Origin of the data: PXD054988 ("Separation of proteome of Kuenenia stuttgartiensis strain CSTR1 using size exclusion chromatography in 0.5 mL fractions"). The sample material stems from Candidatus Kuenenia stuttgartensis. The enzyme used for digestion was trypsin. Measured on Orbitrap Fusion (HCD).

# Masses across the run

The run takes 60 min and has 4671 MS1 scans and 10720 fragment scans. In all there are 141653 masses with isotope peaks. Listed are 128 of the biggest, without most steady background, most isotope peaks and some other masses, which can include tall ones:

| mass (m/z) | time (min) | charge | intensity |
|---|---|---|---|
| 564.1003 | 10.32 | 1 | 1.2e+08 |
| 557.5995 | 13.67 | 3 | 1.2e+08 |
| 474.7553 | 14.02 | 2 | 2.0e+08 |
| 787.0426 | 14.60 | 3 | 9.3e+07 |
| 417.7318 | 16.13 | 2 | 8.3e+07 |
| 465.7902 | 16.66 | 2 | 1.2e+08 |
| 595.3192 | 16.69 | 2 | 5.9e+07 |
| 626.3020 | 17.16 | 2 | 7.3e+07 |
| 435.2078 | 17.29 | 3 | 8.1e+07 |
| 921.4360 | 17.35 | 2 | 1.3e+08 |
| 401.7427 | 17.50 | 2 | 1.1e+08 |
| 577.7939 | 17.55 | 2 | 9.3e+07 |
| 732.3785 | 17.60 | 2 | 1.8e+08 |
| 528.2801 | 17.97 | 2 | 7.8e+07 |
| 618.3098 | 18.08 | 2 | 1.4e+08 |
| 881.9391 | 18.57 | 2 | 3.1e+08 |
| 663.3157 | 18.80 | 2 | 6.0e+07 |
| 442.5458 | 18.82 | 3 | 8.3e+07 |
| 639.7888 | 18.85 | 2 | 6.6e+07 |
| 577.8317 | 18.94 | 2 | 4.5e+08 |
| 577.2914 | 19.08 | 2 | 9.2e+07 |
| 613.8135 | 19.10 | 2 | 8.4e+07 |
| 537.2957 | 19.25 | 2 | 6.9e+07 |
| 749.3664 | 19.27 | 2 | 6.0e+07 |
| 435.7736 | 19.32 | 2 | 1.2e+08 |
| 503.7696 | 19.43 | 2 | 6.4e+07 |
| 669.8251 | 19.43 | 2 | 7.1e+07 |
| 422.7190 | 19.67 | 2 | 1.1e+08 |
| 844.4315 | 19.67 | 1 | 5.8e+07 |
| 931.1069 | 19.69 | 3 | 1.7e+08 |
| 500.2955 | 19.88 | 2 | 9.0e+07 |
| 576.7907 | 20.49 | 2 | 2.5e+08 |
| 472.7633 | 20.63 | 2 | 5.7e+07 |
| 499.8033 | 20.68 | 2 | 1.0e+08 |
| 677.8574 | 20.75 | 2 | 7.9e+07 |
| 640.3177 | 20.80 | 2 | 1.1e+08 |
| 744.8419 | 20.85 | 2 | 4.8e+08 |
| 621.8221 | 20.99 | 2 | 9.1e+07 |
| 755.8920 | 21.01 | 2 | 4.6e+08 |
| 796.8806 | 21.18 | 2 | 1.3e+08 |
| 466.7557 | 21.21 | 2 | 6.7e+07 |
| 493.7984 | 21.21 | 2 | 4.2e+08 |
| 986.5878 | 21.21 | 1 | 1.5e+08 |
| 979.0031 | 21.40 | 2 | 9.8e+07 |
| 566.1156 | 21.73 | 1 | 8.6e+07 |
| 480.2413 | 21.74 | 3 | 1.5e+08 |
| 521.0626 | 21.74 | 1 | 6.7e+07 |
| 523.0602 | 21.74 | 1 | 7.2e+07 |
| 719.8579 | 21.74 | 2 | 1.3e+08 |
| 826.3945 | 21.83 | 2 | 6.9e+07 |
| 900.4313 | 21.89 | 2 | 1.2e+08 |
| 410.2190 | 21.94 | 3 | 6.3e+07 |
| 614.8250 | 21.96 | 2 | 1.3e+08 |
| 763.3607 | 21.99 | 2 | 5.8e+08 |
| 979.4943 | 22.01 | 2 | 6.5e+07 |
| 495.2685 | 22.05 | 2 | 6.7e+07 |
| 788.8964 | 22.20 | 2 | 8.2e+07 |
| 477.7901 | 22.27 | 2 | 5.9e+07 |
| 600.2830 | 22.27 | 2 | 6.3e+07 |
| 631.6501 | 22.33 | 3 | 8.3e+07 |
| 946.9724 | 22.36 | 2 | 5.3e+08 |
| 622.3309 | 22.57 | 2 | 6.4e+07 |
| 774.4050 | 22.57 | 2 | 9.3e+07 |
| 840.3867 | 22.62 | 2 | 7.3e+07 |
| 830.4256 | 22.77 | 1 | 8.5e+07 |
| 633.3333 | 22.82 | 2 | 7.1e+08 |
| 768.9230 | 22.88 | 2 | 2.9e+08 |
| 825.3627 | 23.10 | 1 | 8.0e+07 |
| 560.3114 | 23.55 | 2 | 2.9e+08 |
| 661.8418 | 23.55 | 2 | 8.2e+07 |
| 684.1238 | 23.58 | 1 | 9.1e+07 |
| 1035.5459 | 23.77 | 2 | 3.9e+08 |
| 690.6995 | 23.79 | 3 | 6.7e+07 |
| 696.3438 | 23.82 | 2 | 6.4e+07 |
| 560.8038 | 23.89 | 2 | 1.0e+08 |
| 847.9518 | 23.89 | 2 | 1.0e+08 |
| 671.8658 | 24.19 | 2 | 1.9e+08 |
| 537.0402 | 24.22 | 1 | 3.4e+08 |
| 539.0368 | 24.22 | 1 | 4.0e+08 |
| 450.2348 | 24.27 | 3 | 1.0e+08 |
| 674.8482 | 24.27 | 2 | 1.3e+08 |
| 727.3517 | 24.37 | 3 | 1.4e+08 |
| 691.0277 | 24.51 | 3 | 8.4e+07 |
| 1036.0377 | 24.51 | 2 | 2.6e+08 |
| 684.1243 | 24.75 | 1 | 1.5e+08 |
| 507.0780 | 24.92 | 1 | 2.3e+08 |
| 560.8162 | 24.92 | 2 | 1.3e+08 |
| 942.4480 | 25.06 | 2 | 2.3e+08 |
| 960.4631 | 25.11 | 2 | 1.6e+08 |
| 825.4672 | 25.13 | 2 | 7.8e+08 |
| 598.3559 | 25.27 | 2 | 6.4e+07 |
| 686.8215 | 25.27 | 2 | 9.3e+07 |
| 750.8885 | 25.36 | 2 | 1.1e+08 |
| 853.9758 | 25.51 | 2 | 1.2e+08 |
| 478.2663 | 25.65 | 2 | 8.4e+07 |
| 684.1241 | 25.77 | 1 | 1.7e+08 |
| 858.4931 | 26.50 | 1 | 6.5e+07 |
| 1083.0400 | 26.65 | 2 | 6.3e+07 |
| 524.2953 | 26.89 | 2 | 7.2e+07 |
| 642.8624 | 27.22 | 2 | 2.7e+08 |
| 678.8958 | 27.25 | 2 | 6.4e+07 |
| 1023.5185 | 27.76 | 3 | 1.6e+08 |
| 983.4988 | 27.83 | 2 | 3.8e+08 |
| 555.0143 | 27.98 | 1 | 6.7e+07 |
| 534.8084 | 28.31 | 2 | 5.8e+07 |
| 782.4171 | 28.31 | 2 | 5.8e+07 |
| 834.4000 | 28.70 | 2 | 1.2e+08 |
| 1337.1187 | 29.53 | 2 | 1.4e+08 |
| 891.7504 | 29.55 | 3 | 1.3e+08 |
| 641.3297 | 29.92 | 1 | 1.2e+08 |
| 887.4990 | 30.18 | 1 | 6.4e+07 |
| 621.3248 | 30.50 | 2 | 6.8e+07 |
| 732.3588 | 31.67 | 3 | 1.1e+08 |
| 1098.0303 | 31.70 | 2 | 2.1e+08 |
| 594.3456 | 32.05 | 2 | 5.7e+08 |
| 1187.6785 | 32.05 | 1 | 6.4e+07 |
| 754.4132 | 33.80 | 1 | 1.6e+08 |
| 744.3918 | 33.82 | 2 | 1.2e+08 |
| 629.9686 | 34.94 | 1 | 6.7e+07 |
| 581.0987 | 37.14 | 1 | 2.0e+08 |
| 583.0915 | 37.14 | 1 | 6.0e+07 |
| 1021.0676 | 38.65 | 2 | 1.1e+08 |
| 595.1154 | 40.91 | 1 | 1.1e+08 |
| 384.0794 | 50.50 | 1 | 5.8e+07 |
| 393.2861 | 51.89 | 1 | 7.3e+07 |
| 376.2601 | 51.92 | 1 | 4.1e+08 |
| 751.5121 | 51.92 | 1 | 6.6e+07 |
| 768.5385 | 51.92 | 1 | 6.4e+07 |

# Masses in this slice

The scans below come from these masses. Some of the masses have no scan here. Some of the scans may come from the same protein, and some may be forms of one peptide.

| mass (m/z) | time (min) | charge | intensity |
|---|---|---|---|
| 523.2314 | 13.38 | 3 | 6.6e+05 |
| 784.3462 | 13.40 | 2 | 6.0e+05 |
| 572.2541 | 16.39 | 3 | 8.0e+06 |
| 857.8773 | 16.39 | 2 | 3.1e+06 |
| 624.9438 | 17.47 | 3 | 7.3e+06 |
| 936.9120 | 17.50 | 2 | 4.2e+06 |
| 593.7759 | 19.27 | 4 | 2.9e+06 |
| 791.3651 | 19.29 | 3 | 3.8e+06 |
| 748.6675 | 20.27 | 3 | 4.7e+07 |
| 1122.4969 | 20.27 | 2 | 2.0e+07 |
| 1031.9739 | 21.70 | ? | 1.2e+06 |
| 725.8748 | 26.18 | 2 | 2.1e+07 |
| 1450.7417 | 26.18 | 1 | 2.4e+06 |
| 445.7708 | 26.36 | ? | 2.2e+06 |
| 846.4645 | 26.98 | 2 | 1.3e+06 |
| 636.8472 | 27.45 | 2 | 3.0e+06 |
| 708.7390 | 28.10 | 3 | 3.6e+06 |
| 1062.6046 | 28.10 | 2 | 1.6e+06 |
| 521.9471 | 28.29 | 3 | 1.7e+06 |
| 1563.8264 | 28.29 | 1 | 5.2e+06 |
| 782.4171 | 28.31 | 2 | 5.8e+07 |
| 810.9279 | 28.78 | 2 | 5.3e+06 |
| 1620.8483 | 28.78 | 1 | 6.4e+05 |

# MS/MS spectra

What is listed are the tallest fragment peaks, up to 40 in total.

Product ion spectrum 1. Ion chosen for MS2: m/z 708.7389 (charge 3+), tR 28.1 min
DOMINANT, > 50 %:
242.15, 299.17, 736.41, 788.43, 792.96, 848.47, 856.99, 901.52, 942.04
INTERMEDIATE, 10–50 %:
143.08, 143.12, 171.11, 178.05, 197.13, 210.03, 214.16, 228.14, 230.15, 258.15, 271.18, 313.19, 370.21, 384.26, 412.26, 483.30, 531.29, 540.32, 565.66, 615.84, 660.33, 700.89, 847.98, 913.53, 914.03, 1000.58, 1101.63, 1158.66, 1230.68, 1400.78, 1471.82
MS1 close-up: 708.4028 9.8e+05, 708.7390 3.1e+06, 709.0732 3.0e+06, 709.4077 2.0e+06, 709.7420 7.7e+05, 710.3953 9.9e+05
Assignment: AAVGIQIAGLETVIKEQQQK (prob. 0.99)
Fragment ions: 531.29 -> y4; 660.33 -> y5; 788.43 -> y6; 901.52 -> y7; 1000.58 -> y8; 1101.63 -> y9; 1230.68 -> y10; 615.84 -> y10++; 1400.78 -> y12; 700.89 -> y12++; 1471.82 -> y13; 736.41 -> y13++; 792.96 -> y14++; 856.99 -> y15++; 913.53 -> y16++; 942.04 -> y17++; 143.08 -> b2; 242.15 -> b3; 299.17 -> b4; 412.26 -> b5; 540.32 -> b6; 258.15 -> y2-NH3; 847.98 -> y15-H2O++; 848.47 -> y15-NH3++; 214.16 -> a3; 271.18 -> a4; 384.26 -> a5; 143.12 -> internal AV-CO; 171.11 -> internal AV; 228.14 -> internal AVG; 313.19 -> internal QIA; 370.21 -> internal QIAG; 914.03 -> y16++ M+1

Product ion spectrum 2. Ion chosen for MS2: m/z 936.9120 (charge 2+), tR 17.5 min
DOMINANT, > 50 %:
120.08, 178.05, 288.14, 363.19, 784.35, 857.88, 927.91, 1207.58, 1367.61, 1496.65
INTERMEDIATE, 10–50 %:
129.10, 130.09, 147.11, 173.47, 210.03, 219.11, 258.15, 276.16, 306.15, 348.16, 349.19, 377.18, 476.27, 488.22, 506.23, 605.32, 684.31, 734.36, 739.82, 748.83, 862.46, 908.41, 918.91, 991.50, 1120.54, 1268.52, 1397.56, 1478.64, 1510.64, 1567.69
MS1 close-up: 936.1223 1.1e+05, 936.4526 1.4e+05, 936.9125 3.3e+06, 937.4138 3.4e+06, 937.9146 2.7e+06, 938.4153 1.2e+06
Assignment: GTFAEC[+57.0215]SEEKEELSEK (prob. 0.99)
Fragment ions: 147.11 -> y1; 276.16 -> y2; 363.19 -> y3; 476.27 -> y4; 605.32 -> y5; 734.36 -> y6; 862.46 -> y7; 991.50 -> y8; 1120.54 -> y9; 1207.58 -> y10; 1367.61 -> y11; 684.31 -> y11++; 1496.65 -> y12; 748.83 -> y12++; 1567.69 -> y13; 784.35 -> y13++; 857.88 -> y14++; 908.41 -> y15++; 306.15 -> b3; 377.18 -> b4; 506.23 -> b5; 1268.52 -> b11; 1397.56 -> b12; 1510.64 -> b13; 129.10 -> y1-H2O; 130.09 -> y1-NH3; 258.15 -> y2-H2O; 1478.64 -> y12-H2O; 739.82 -> y12-H2O++; 288.14 -> b3-H2O; 488.22 -> b5-H2O; 349.19 -> a4; 927.91 -> p-H2O++; 219.11 -> internal FA; 348.16 -> internal FAE; 120.08 -> immonium F

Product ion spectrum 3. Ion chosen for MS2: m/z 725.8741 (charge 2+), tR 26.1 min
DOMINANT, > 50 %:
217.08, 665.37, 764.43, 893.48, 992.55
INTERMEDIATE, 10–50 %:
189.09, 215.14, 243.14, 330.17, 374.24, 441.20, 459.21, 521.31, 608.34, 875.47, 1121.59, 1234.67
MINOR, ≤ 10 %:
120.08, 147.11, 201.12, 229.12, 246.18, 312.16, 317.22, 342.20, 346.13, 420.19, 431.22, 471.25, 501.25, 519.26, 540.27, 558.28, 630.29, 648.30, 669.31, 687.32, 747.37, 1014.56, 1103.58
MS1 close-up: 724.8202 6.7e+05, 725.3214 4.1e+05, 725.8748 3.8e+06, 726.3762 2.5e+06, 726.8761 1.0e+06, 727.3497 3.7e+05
Assignment: SELEVEVGSFGAVK (prob. 0.99)
Fragment ions: 147.11 -> y1; 246.18 -> y2; 317.22 -> y3; 374.24 -> y4; 521.31 -> y5; 608.34 -> y6; 665.37 -> y7; 764.43 -> y8; 893.48 -> y9; 992.55 -> y10; 1121.59 -> y11; 1234.67 -> y12; 217.08 -> b2; 330.17 -> b3; 459.21 -> b4; 558.28 -> b5; 687.32 -> b6; 875.47 -> y9-H2O; 1103.58 -> y11-H2O; 312.16 -> b3-H2O; 441.20 -> b4-H2O; 540.27 -> b5-H2O; 669.31 -> b6-H2O; 189.09 -> a2; 431.22 -> a4; 201.12 -> internal EV-CO; 215.14 -> internal EL-CO; 229.12 -> internal EV; 243.14 -> internal EL; 342.20 -> internal LEV; 471.25 -> internal ELEV; 120.08 -> immonium F

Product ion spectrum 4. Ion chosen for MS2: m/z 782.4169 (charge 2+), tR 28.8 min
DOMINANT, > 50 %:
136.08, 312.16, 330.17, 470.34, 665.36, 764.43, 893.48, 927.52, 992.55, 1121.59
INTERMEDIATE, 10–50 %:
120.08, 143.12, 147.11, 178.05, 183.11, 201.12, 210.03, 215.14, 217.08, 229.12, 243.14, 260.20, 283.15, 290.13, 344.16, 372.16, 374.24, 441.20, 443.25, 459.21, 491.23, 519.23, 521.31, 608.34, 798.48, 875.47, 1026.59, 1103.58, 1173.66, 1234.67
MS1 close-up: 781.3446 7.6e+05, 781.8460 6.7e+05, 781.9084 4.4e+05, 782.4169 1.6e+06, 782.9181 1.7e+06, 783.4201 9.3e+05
Relative to scan 3, the neutral mass is about 113.09 Da heavier. Shared peaks include that scan's y5, y6, y7, y8, y9, y10, y11 and y12. Moved by the same mass: that scan's b2 to 330.17 (b3 here), b3 to 443.25 (b4 here).
Assignment: LSELEVEVGSFGAVK (prob. 0.99)
Fragment ions: 147.11 -> y1; 374.24 -> y4; 521.31 -> y5; 608.34 -> y6; 665.36 -> y7; 764.43 -> y8; 893.48 -> y9; 992.55 -> y10; 1121.59 -> y11; 1234.67 -> y12; 201.12 -> b2; 330.17 -> b3; 443.25 -> b4; 875.47 -> y9-H2O; 1103.58 -> y11-H2O; 183.11 -> b2-H2O; 312.16 -> b3-H2O; 215.14 -> internal EL-CO; 217.08 -> internal SE; 229.12 -> internal EV; 243.14 -> internal EL; 459.21 -> internal SELE; 120.08 -> immonium F

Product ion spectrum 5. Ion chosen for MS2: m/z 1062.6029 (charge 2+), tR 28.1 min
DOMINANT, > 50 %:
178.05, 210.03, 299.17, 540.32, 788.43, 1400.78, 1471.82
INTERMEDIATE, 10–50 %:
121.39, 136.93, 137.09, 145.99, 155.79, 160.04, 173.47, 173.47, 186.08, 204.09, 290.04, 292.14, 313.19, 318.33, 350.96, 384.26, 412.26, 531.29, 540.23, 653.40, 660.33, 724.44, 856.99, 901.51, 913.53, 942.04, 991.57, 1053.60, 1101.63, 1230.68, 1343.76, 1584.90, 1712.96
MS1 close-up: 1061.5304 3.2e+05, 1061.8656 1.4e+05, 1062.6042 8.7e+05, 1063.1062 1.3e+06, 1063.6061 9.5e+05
Same neutral mass as scan 1, at another charge and at about the same time. Shared peaks include scan 1's y7, y9, y10, y12, y13, y15++, y16++ and y17++.
Assignment: AAVGIQIAGLETVIKEQQQK (prob. 0.99)
Fragment ions: 531.29 -> y4; 660.33 -> y5; 788.43 -> y6; 901.51 -> y7; 1101.63 -> y9; 1230.68 -> y10; 1343.76 -> y11; 1400.78 -> y12; 1471.82 -> y13; 1584.90 -> y14; 1712.96 -> y15; 856.99 -> y15++; 913.53 -> y16++; 942.04 -> y17++; 991.57 -> y18++; 299.17 -> b4; 412.26 -> b5; 540.32 -> b6; 653.40 -> b7; 724.44 -> b8; 384.26 -> a5; 1053.60 -> p-H2O++; 313.19 -> internal QIA

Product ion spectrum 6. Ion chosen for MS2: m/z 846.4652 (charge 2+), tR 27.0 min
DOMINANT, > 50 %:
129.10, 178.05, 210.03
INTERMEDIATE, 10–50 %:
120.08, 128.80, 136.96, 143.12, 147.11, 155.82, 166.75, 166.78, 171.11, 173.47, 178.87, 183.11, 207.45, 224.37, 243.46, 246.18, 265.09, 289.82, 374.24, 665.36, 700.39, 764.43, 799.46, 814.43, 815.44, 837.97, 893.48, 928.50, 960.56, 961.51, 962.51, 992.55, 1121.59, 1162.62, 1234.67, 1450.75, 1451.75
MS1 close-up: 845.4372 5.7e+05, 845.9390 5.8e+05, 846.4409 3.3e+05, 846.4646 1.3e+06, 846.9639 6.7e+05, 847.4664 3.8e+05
Against scan 4, this peptide measures about 128.10 Da heavier. The peaks in common include scan 4's y1, y4, y7, y8, y9, y10, y11 and y12.
Assignment: KLSELEVEVGSFGAVK (prob. 0.99)
Fragment ions: 147.11 -> y1; 246.18 -> y2; 374.24 -> y4; 665.36 -> y7; 764.43 -> y8; 893.48 -> y9; 992.55 -> y10; 1121.59 -> y11; 1234.67 -> y12; 1450.75 -> y14; 700.39 -> b6; 799.46 -> b7; 928.50 -> b8; 129.10 -> y1-H2O; 120.08 -> immonium F; 1451.75 -> y14 M+1

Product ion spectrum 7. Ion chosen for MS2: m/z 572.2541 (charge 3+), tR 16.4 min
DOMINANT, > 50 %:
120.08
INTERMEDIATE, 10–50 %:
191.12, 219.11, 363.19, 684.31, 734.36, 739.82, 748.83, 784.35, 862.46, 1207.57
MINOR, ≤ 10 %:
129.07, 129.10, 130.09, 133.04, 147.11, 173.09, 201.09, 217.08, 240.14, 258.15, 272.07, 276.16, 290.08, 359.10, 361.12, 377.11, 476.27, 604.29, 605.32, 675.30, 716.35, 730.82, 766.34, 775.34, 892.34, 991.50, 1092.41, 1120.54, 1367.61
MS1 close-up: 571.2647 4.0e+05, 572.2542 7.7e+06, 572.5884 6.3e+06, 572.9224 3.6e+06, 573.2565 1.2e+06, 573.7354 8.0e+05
Relative to scan 2, this peptide measures about 158.07 Da lighter. Shared peaks include that scan's y7, y8, y9, y10, y11, y11++, y12++ and y13++. Shifted by that mass: scan 2's b4 to 219.11 (b2 here).
Assignment: FAEC[+57.0215]SEEKEELSEK (prob. 0.99)
Fragment ions: 147.11 -> y1; 276.16 -> y2; 363.19 -> y3; 476.27 -> y4; 605.32 -> y5; 734.36 -> y6; 862.46 -> y7; 991.50 -> y8; 1120.54 -> y9; 1207.57 -> y10; 604.29 -> y10++; 1367.61 -> y11; 684.31 -> y11++; 748.83 -> y12++; 784.35 -> y13++; 219.11 -> b2; 129.10 -> y1-H2O; 130.09 -> y1-NH3; 258.15 -> y2-H2O; 173.09 -> y3-H2O++; 716.35 -> y6-H2O; 675.30 -> y11-H2O++; 739.82 -> y12-H2O++; 775.34 -> y13-H2O++; 191.12 -> a2; 201.09 -> internal AE; 217.08 -> internal SE; 272.07 -> internal EC[+57.0215]-H2O; 290.08 -> internal EC[+57.0215]; 359.10 -> internal EC[+57.0215]S-H2O; 361.12 -> internal AEC[+57.0215]; 377.11 -> internal EC[+57.0215]S; 120.08 -> immonium F; 133.04 -> immonium C(cam)

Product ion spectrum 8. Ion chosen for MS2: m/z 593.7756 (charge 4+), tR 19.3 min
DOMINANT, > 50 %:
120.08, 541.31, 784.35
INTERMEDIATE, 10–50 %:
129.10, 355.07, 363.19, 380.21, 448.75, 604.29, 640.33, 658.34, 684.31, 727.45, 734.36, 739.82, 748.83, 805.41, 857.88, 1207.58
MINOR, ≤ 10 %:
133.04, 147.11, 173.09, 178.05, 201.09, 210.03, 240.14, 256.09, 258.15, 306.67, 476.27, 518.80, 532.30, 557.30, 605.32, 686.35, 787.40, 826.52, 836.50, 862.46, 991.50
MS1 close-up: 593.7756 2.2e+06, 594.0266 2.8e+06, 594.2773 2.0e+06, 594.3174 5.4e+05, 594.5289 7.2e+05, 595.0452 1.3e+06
Against scan 2, this peptide measures about 499.26 Da heavier. The peaks in common include that scan's y6, y7, y8, y10, y11++, y12++, y13++ and y14++. Shifted by that mass: that scan's b3 to 805.41 (b7 here).
Assignment: KEIEGTFAEC[+57.0215]SEEKEELSEK (prob. 0.99)
Fragment ions: 147.11 -> y1; 363.19 -> y3; 476.27 -> y4; 605.32 -> y5; 734.36 -> y6; 862.46 -> y7; 991.50 -> y8; 1207.58 -> y10; 604.29 -> y10++; 684.31 -> y11++; 748.83 -> y12++; 784.35 -> y13++; 857.88 -> y14++; 258.15 -> b2; 557.30 -> b5; 658.34 -> b6; 805.41 -> b7; 129.10 -> y1-H2O; 173.09 -> y3-H2O++; 739.82 -> y12-H2O++; 240.14 -> b2-H2O; 640.33 -> b6-H2O; 787.40 -> b7-H2O; 201.09 -> internal AE; 120.08 -> immonium F; 133.04 -> immonium C(cam)

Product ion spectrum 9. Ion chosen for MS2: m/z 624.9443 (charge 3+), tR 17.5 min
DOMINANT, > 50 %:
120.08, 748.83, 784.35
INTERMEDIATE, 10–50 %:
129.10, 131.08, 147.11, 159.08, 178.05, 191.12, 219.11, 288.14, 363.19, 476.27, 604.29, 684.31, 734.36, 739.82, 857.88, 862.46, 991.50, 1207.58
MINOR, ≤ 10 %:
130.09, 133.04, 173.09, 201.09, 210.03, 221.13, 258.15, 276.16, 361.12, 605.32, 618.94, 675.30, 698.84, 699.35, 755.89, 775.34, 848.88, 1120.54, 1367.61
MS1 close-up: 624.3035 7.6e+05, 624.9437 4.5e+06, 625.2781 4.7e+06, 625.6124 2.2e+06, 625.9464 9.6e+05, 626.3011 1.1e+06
The same neutral mass as scan 2, at another charge and at about the same time. Recurring here: scan 2's y8, y9, y10, y11, y11++, y12++, y13++ and y14++.
Assignment: GTFAEC[+57.0215]SEEKEELSEK (prob. 0.99)
Fragment ions: 147.11 -> y1; 276.16 -> y2; 363.19 -> y3; 476.27 -> y4; 605.32 -> y5; 734.36 -> y6; 862.46 -> y7; 991.50 -> y8; 1120.54 -> y9; 1207.58 -> y10; 604.29 -> y10++; 1367.61 -> y11; 684.31 -> y11++; 748.83 -> y12++; 784.35 -> y13++; 857.88 -> y14++; 159.08 -> b2; 129.10 -> y1-H2O; 130.09 -> y1-NH3; 258.15 -> y2-H2O; 173.09 -> y3-H2O++; 675.30 -> y11-H2O++; 739.82 -> y12-H2O++; 775.34 -> y13-H2O++; 848.88 -> y14-H2O++; 288.14 -> b3-H2O; 131.08 -> a2; 618.94 -> p-H2O+++; 191.12 -> internal FA-CO; 201.09 -> internal AE; 219.11 -> internal FA; 361.12 -> internal AEC[+57.0215]; 120.08 -> immonium F; 133.04 -> immonium C(cam)

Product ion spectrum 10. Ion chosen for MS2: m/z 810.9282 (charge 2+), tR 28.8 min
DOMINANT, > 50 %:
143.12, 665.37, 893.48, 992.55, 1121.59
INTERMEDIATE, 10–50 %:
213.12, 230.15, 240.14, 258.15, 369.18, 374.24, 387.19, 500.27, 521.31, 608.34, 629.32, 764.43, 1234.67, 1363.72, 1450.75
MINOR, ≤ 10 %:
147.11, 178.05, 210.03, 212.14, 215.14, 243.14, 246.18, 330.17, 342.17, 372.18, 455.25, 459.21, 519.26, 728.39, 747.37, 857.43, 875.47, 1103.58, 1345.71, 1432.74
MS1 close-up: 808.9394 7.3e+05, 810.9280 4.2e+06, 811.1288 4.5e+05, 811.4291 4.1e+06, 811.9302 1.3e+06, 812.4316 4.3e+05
Compared with scan 4, the neutral mass is about 57.02 Da heavier. Recurring here: scan 4's y5, y6, y7, y8, y9, y10, y11 and y12. Shifted by that mass: that scan's b2 to 258.15, b3 to 387.19, b4 to 500.27.
Assignment: [+57.0215]-LSELEVEVGSFGAVK (prob. 0.85) or other (prob. 0.15)
Fragment ions: 147.11 -> y1; 246.18 -> y2; 374.24 -> y4; 521.31 -> y5; 608.34 -> y6; 665.37 -> y7; 764.43 -> y8; 893.48 -> y9; 992.55 -> y10; 1121.59 -> y11; 1234.67 -> y12; 1363.72 -> y13; 1450.75 -> y14; 258.15 -> b2; 387.19 -> b3; 500.27 -> b4; 629.32 -> b5; 728.39 -> b6; 857.43 -> b7; 875.47 -> y9-H2O; 1103.58 -> y11-H2O; 1345.71 -> y13-H2O; 1432.74 -> y14-H2O; 240.14 -> b2-H2O; 369.18 -> b3-H2O; 143.12 -> a1; 230.15 -> a2; 215.14 -> internal EL-CO; 243.14 -> internal EL; 330.17 -> internal SEL; 372.18 -> internal ELE; 459.21 -> internal SELE

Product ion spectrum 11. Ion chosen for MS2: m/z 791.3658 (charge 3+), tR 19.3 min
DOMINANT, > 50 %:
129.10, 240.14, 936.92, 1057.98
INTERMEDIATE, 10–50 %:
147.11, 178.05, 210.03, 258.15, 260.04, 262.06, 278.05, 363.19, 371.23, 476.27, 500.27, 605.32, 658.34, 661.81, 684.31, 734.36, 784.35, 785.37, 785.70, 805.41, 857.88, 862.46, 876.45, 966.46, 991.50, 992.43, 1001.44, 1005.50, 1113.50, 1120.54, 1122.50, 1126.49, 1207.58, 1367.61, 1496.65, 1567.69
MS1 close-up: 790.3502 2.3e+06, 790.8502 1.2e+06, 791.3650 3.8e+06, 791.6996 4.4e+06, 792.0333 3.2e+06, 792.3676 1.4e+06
Same neutral mass as scan 8, at another charge and at about the same time. Recurring here: scan 8's y5, y6, y7, y8, y10, y11++, y13++ and y14++.
Assignment: KEIEGTFAEC[+57.0215]SEEKEELSEK (prob. 0.99)
Fragment ions: 147.11 -> y1; 363.19 -> y3; 476.27 -> y4; 605.32 -> y5; 734.36 -> y6; 862.46 -> y7; 991.50 -> y8; 1120.54 -> y9; 1207.58 -> y10; 1367.61 -> y11; 684.31 -> y11++; 1496.65 -> y12; 1567.69 -> y13; 784.35 -> y13++; 857.88 -> y14++; 936.92 -> y16++; 1001.44 -> y17++; 1057.98 -> y18++; 1122.50 -> y19++; 258.15 -> b2; 371.23 -> b3; 500.27 -> b4; 658.34 -> b6; 805.41 -> b7; 876.45 -> b8; 1005.50 -> b9; 1113.50 -> b19++; 129.10 -> y1-H2O; 992.43 -> y17-H2O++; 240.14 -> b2-H2O; 785.37 -> p-H2O+++; 785.70 -> p-NH3+++

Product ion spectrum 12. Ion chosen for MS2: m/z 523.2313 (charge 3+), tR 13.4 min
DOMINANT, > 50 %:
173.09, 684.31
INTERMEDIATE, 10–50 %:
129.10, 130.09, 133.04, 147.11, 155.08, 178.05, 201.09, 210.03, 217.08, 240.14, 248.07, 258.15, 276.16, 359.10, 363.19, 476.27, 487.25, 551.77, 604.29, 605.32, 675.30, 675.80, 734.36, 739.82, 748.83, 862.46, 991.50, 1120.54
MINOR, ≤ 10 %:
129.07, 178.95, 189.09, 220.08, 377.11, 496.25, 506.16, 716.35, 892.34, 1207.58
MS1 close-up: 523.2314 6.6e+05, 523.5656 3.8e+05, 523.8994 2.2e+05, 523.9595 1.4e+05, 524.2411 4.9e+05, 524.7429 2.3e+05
Compared with scan 7, the neutral mass is about 147.07 Da lighter. The peaks in common include scan 7's y6, y7, y8, y9, y10, y10++, y11++ and y12++.
Assignment: AEC[+57.0215]SEEKEELSEK (prob. 0.99)
Fragment ions: 147.11 -> y1; 276.16 -> y2; 363.19 -> y3; 476.27 -> y4; 605.32 -> y5; 734.36 -> y6; 862.46 -> y7; 991.50 -> y8; 496.25 -> y8++; 1120.54 -> y9; 1207.58 -> y10; 604.29 -> y10++; 684.31 -> y11++; 748.83 -> y12++; 201.09 -> b2; 129.10 -> y1-H2O; 130.09 -> y1-NH3; 258.15 -> y2-H2O; 716.35 -> y6-H2O; 487.25 -> y8-H2O++; 551.77 -> y9-H2O++; 675.30 -> y11-H2O++; 675.80 -> y11-NH3++; 739.82 -> y12-H2O++; 173.09 -> a2; 189.09 -> internal SE-CO; 217.08 -> internal SE; 220.08 -> internal C[+57.0215]S-CO; 248.07 -> internal C[+57.0215]S; 359.10 -> internal EC[+57.0215]S-H2O; 377.11 -> internal EC[+57.0215]S; 506.16 -> internal EC[+57.0215]SE; 133.04 -> immonium C(cam)

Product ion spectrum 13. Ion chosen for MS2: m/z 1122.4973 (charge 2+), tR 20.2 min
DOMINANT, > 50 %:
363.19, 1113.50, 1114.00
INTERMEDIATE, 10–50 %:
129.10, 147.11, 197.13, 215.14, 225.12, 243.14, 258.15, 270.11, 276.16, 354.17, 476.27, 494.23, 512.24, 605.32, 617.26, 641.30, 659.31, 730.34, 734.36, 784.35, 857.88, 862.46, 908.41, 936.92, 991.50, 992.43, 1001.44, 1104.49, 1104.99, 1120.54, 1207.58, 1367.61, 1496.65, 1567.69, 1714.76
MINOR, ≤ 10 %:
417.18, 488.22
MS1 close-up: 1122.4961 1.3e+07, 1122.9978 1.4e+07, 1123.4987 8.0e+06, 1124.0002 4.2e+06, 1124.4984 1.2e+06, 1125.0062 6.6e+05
Compared with scan 8, this peptide measures about 128.09 Da lighter. Recurring here: scan 8's y4, y5, y6, y7, y8, y10, y13++ and y14++.
Assignment: EIEGTFAEC[+57.0215]SEEKEELSEK (prob. 0.99)
Fragment ions: 147.11 -> y1; 276.16 -> y2; 363.19 -> y3; 476.27 -> y4; 605.32 -> y5; 734.36 -> y6; 862.46 -> y7; 991.50 -> y8; 1120.54 -> y9; 1207.58 -> y10; 1367.61 -> y11; 1496.65 -> y12; 1567.69 -> y13; 784.35 -> y13++; 1714.76 -> y14; 857.88 -> y14++; 908.41 -> y15++; 936.92 -> y16++; 1001.44 -> y17++; 243.14 -> b2; 129.10 -> y1-H2O; 258.15 -> y2-H2O; 992.43 -> y17-H2O++; 225.12 -> b2-H2O; 354.17 -> b3-H2O; 512.24 -> b5-H2O; 659.31 -> b6-H2O; 730.34 -> b7-H2O; 215.14 -> a2; 1113.50 -> p-H2O++; 1114.00 -> p-NH3++

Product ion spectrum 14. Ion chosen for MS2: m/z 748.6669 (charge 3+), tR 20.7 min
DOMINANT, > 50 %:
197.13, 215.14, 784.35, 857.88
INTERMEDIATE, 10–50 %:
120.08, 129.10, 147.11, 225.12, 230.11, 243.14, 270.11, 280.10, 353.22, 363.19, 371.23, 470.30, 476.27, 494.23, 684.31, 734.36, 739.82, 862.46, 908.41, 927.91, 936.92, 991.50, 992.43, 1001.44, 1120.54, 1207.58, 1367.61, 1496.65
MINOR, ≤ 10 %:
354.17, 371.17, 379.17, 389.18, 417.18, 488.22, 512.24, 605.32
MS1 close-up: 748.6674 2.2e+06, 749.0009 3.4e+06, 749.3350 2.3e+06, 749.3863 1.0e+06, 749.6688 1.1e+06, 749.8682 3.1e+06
Same neutral mass as scan 13, at another charge. Recurring here: that scan's y10, y11, y12, y13++, y14++, y15++, y16++ and y17++.
Assignment: EIEGTFAEC[+57.0215]SEEKEELSEK (prob. 0.99)
Fragment ions: 147.11 -> y1; 363.19 -> y3; 476.27 -> y4; 605.32 -> y5; 734.36 -> y6; 862.46 -> y7; 991.50 -> y8; 1120.54 -> y9; 1207.58 -> y10; 1367.61 -> y11; 684.31 -> y11++; 1496.65 -> y12; 784.35 -> y13++; 857.88 -> y14++; 908.41 -> y15++; 936.92 -> y16++; 1001.44 -> y17++; 243.14 -> b2; 129.10 -> y1-H2O; 739.82 -> y12-H2O++; 927.91 -> y16-H2O++; 992.43 -> y17-H2O++; 225.12 -> b2-H2O; 354.17 -> b3-H2O; 512.24 -> b5-H2O; 215.14 -> a2; 120.08 -> immonium F

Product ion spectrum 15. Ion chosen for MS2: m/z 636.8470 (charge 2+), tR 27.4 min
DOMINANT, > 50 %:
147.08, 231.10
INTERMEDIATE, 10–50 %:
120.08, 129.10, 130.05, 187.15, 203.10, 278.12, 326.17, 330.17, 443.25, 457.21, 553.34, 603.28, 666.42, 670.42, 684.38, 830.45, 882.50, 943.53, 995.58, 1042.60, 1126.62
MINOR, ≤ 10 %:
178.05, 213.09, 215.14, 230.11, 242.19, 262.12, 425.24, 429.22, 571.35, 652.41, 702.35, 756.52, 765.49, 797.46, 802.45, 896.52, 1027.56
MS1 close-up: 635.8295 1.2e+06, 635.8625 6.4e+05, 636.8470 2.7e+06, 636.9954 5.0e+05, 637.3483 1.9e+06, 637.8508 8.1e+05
Assignment: TEVLKVPDLMQ (prob. 0.99)
Fragment ions: 147.08 -> y1; 278.12 -> y2; 603.28 -> y5; 702.35 -> y6; 830.45 -> y7; 943.53 -> y8; 1042.60 -> y9; 231.10 -> b2; 330.17 -> b3; 443.25 -> b4; 571.35 -> b5; 670.42 -> b6; 882.50 -> b8; 995.58 -> b9; 1126.62 -> b10; 130.05 -> y1-NH3; 213.09 -> b2-H2O; 425.24 -> b4-H2O; 553.34 -> b5-H2O; 652.41 -> b6-H2O; 203.10 -> a2; 242.19 -> internal LK; 326.17 -> internal PDL; 457.21 -> internal PDLM

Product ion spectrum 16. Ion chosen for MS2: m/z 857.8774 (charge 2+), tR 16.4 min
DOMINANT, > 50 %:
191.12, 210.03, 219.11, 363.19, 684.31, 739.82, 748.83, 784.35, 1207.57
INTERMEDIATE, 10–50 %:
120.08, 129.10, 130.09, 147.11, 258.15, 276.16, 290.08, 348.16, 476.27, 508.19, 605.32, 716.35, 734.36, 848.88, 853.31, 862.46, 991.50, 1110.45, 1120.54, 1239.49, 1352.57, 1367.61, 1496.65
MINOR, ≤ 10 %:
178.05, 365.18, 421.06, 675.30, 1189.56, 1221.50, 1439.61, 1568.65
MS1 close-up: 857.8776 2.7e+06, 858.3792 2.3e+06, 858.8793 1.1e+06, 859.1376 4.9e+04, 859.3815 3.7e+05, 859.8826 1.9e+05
The same neutral mass as scan 7, at another charge and at about the same time. Recurring here: scan 7's y7, y8, y9, y10, y11, y11++, y12++ and y13++.
Assignment: FAEC[+57.0215]SEEKEELSEK (prob. 0.99)
Fragment ions: 147.11 -> y1; 276.16 -> y2; 363.19 -> y3; 476.27 -> y4; 605.32 -> y5; 734.36 -> y6; 862.46 -> y7; 991.50 -> y8; 1120.54 -> y9; 1207.57 -> y10; 1367.61 -> y11; 684.31 -> y11++; 1496.65 -> y12; 748.83 -> y12++; 784.35 -> y13++; 219.11 -> b2; 348.16 -> b3; 508.19 -> b4; 853.31 -> b7; 1110.45 -> b9; 1239.49 -> b10; 1352.57 -> b11; 1439.61 -> b12; 1568.65 -> b13; 129.10 -> y1-H2O; 130.09 -> y1-NH3; 258.15 -> y2-H2O; 716.35 -> y6-H2O; 1189.56 -> y10-H2O; 675.30 -> y11-H2O++; 739.82 -> y12-H2O++; 191.12 -> a2; 848.88 -> p-H2O++; 290.08 -> internal EC[+57.0215]; 120.08 -> immonium F

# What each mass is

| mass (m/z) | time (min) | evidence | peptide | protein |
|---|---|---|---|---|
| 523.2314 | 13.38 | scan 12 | AEC[+57.0215]SEEKEELSEK | Exonuclease SbcC (Q1PZM2) |
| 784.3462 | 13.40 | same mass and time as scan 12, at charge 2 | AEC[+57.0215]SEEKEELSEK | Exonuclease SbcC (Q1PZM2) |
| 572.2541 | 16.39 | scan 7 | FAEC[+57.0215]SEEKEELSEK | Exonuclease SbcC (Q1PZM2) |
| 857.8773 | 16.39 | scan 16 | FAEC[+57.0215]SEEKEELSEK | Exonuclease SbcC (Q1PZM2) |
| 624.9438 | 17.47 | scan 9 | GTFAEC[+57.0215]SEEKEELSEK | Exonuclease SbcC (Q1PZM2) |
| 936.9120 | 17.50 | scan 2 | GTFAEC[+57.0215]SEEKEELSEK | Exonuclease SbcC (Q1PZM2) |
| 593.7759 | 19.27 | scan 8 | KEIEGTFAEC[+57.0215]SEEKEELSEK | Exonuclease SbcC (Q1PZM2) |
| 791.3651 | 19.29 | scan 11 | KEIEGTFAEC[+57.0215]SEEKEELSEK | Exonuclease SbcC (Q1PZM2) |
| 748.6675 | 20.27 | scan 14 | EIEGTFAEC[+57.0215]SEEKEELSEK | Exonuclease SbcC (Q1PZM2) |
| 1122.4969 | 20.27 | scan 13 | EIEGTFAEC[+57.0215]SEEKEELSEK | Exonuclease SbcC (Q1PZM2) |
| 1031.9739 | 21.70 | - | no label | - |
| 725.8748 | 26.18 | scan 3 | SELEVEVGSFGAVK | Exonuclease SbcC (Q1PZM2) |
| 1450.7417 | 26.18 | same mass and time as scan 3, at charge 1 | SELEVEVGSFGAVK | Exonuclease SbcC (Q1PZM2) |
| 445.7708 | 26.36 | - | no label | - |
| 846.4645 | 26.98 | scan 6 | KLSELEVEVGSFGAVK | Exonuclease SbcC (Q1PZM2) |
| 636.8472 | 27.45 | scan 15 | TEVLKVPDLMQ | Exonuclease SbcC (Q1PZM2) |
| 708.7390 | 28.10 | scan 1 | AAVGIQIAGLETVIKEQQQK | Exonuclease SbcC (Q1PZM2) |
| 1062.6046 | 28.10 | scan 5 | AAVGIQIAGLETVIKEQQQK | Exonuclease SbcC (Q1PZM2) |
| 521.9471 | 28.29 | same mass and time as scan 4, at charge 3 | LSELEVEVGSFGAVK | Exonuclease SbcC (Q1PZM2) |
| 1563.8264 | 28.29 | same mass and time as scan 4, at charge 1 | LSELEVEVGSFGAVK | Exonuclease SbcC (Q1PZM2) |
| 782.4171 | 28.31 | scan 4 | LSELEVEVGSFGAVK | Exonuclease SbcC (Q1PZM2) |
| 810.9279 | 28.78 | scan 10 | [+57.0215]-LSELEVEVGSFGAVK | Exonuclease SbcC (Q1PZM2) |
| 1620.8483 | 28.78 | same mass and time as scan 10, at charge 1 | [+57.0215]-LSELEVEVGSFGAVK | Exonuclease SbcC (Q1PZM2) |

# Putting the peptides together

- Scans 1, 2, 3, 4, 5, 6, 7, 8, 9, 10, 11, 12, 13, 14, 15 and 16: 10 peptides of Exonuclease SbcC (KsCSTR_07100, Q1PZM2, Kuenenia stuttgartiensis). These scans cover residues 52-62 and 72-126 of its 269 residues.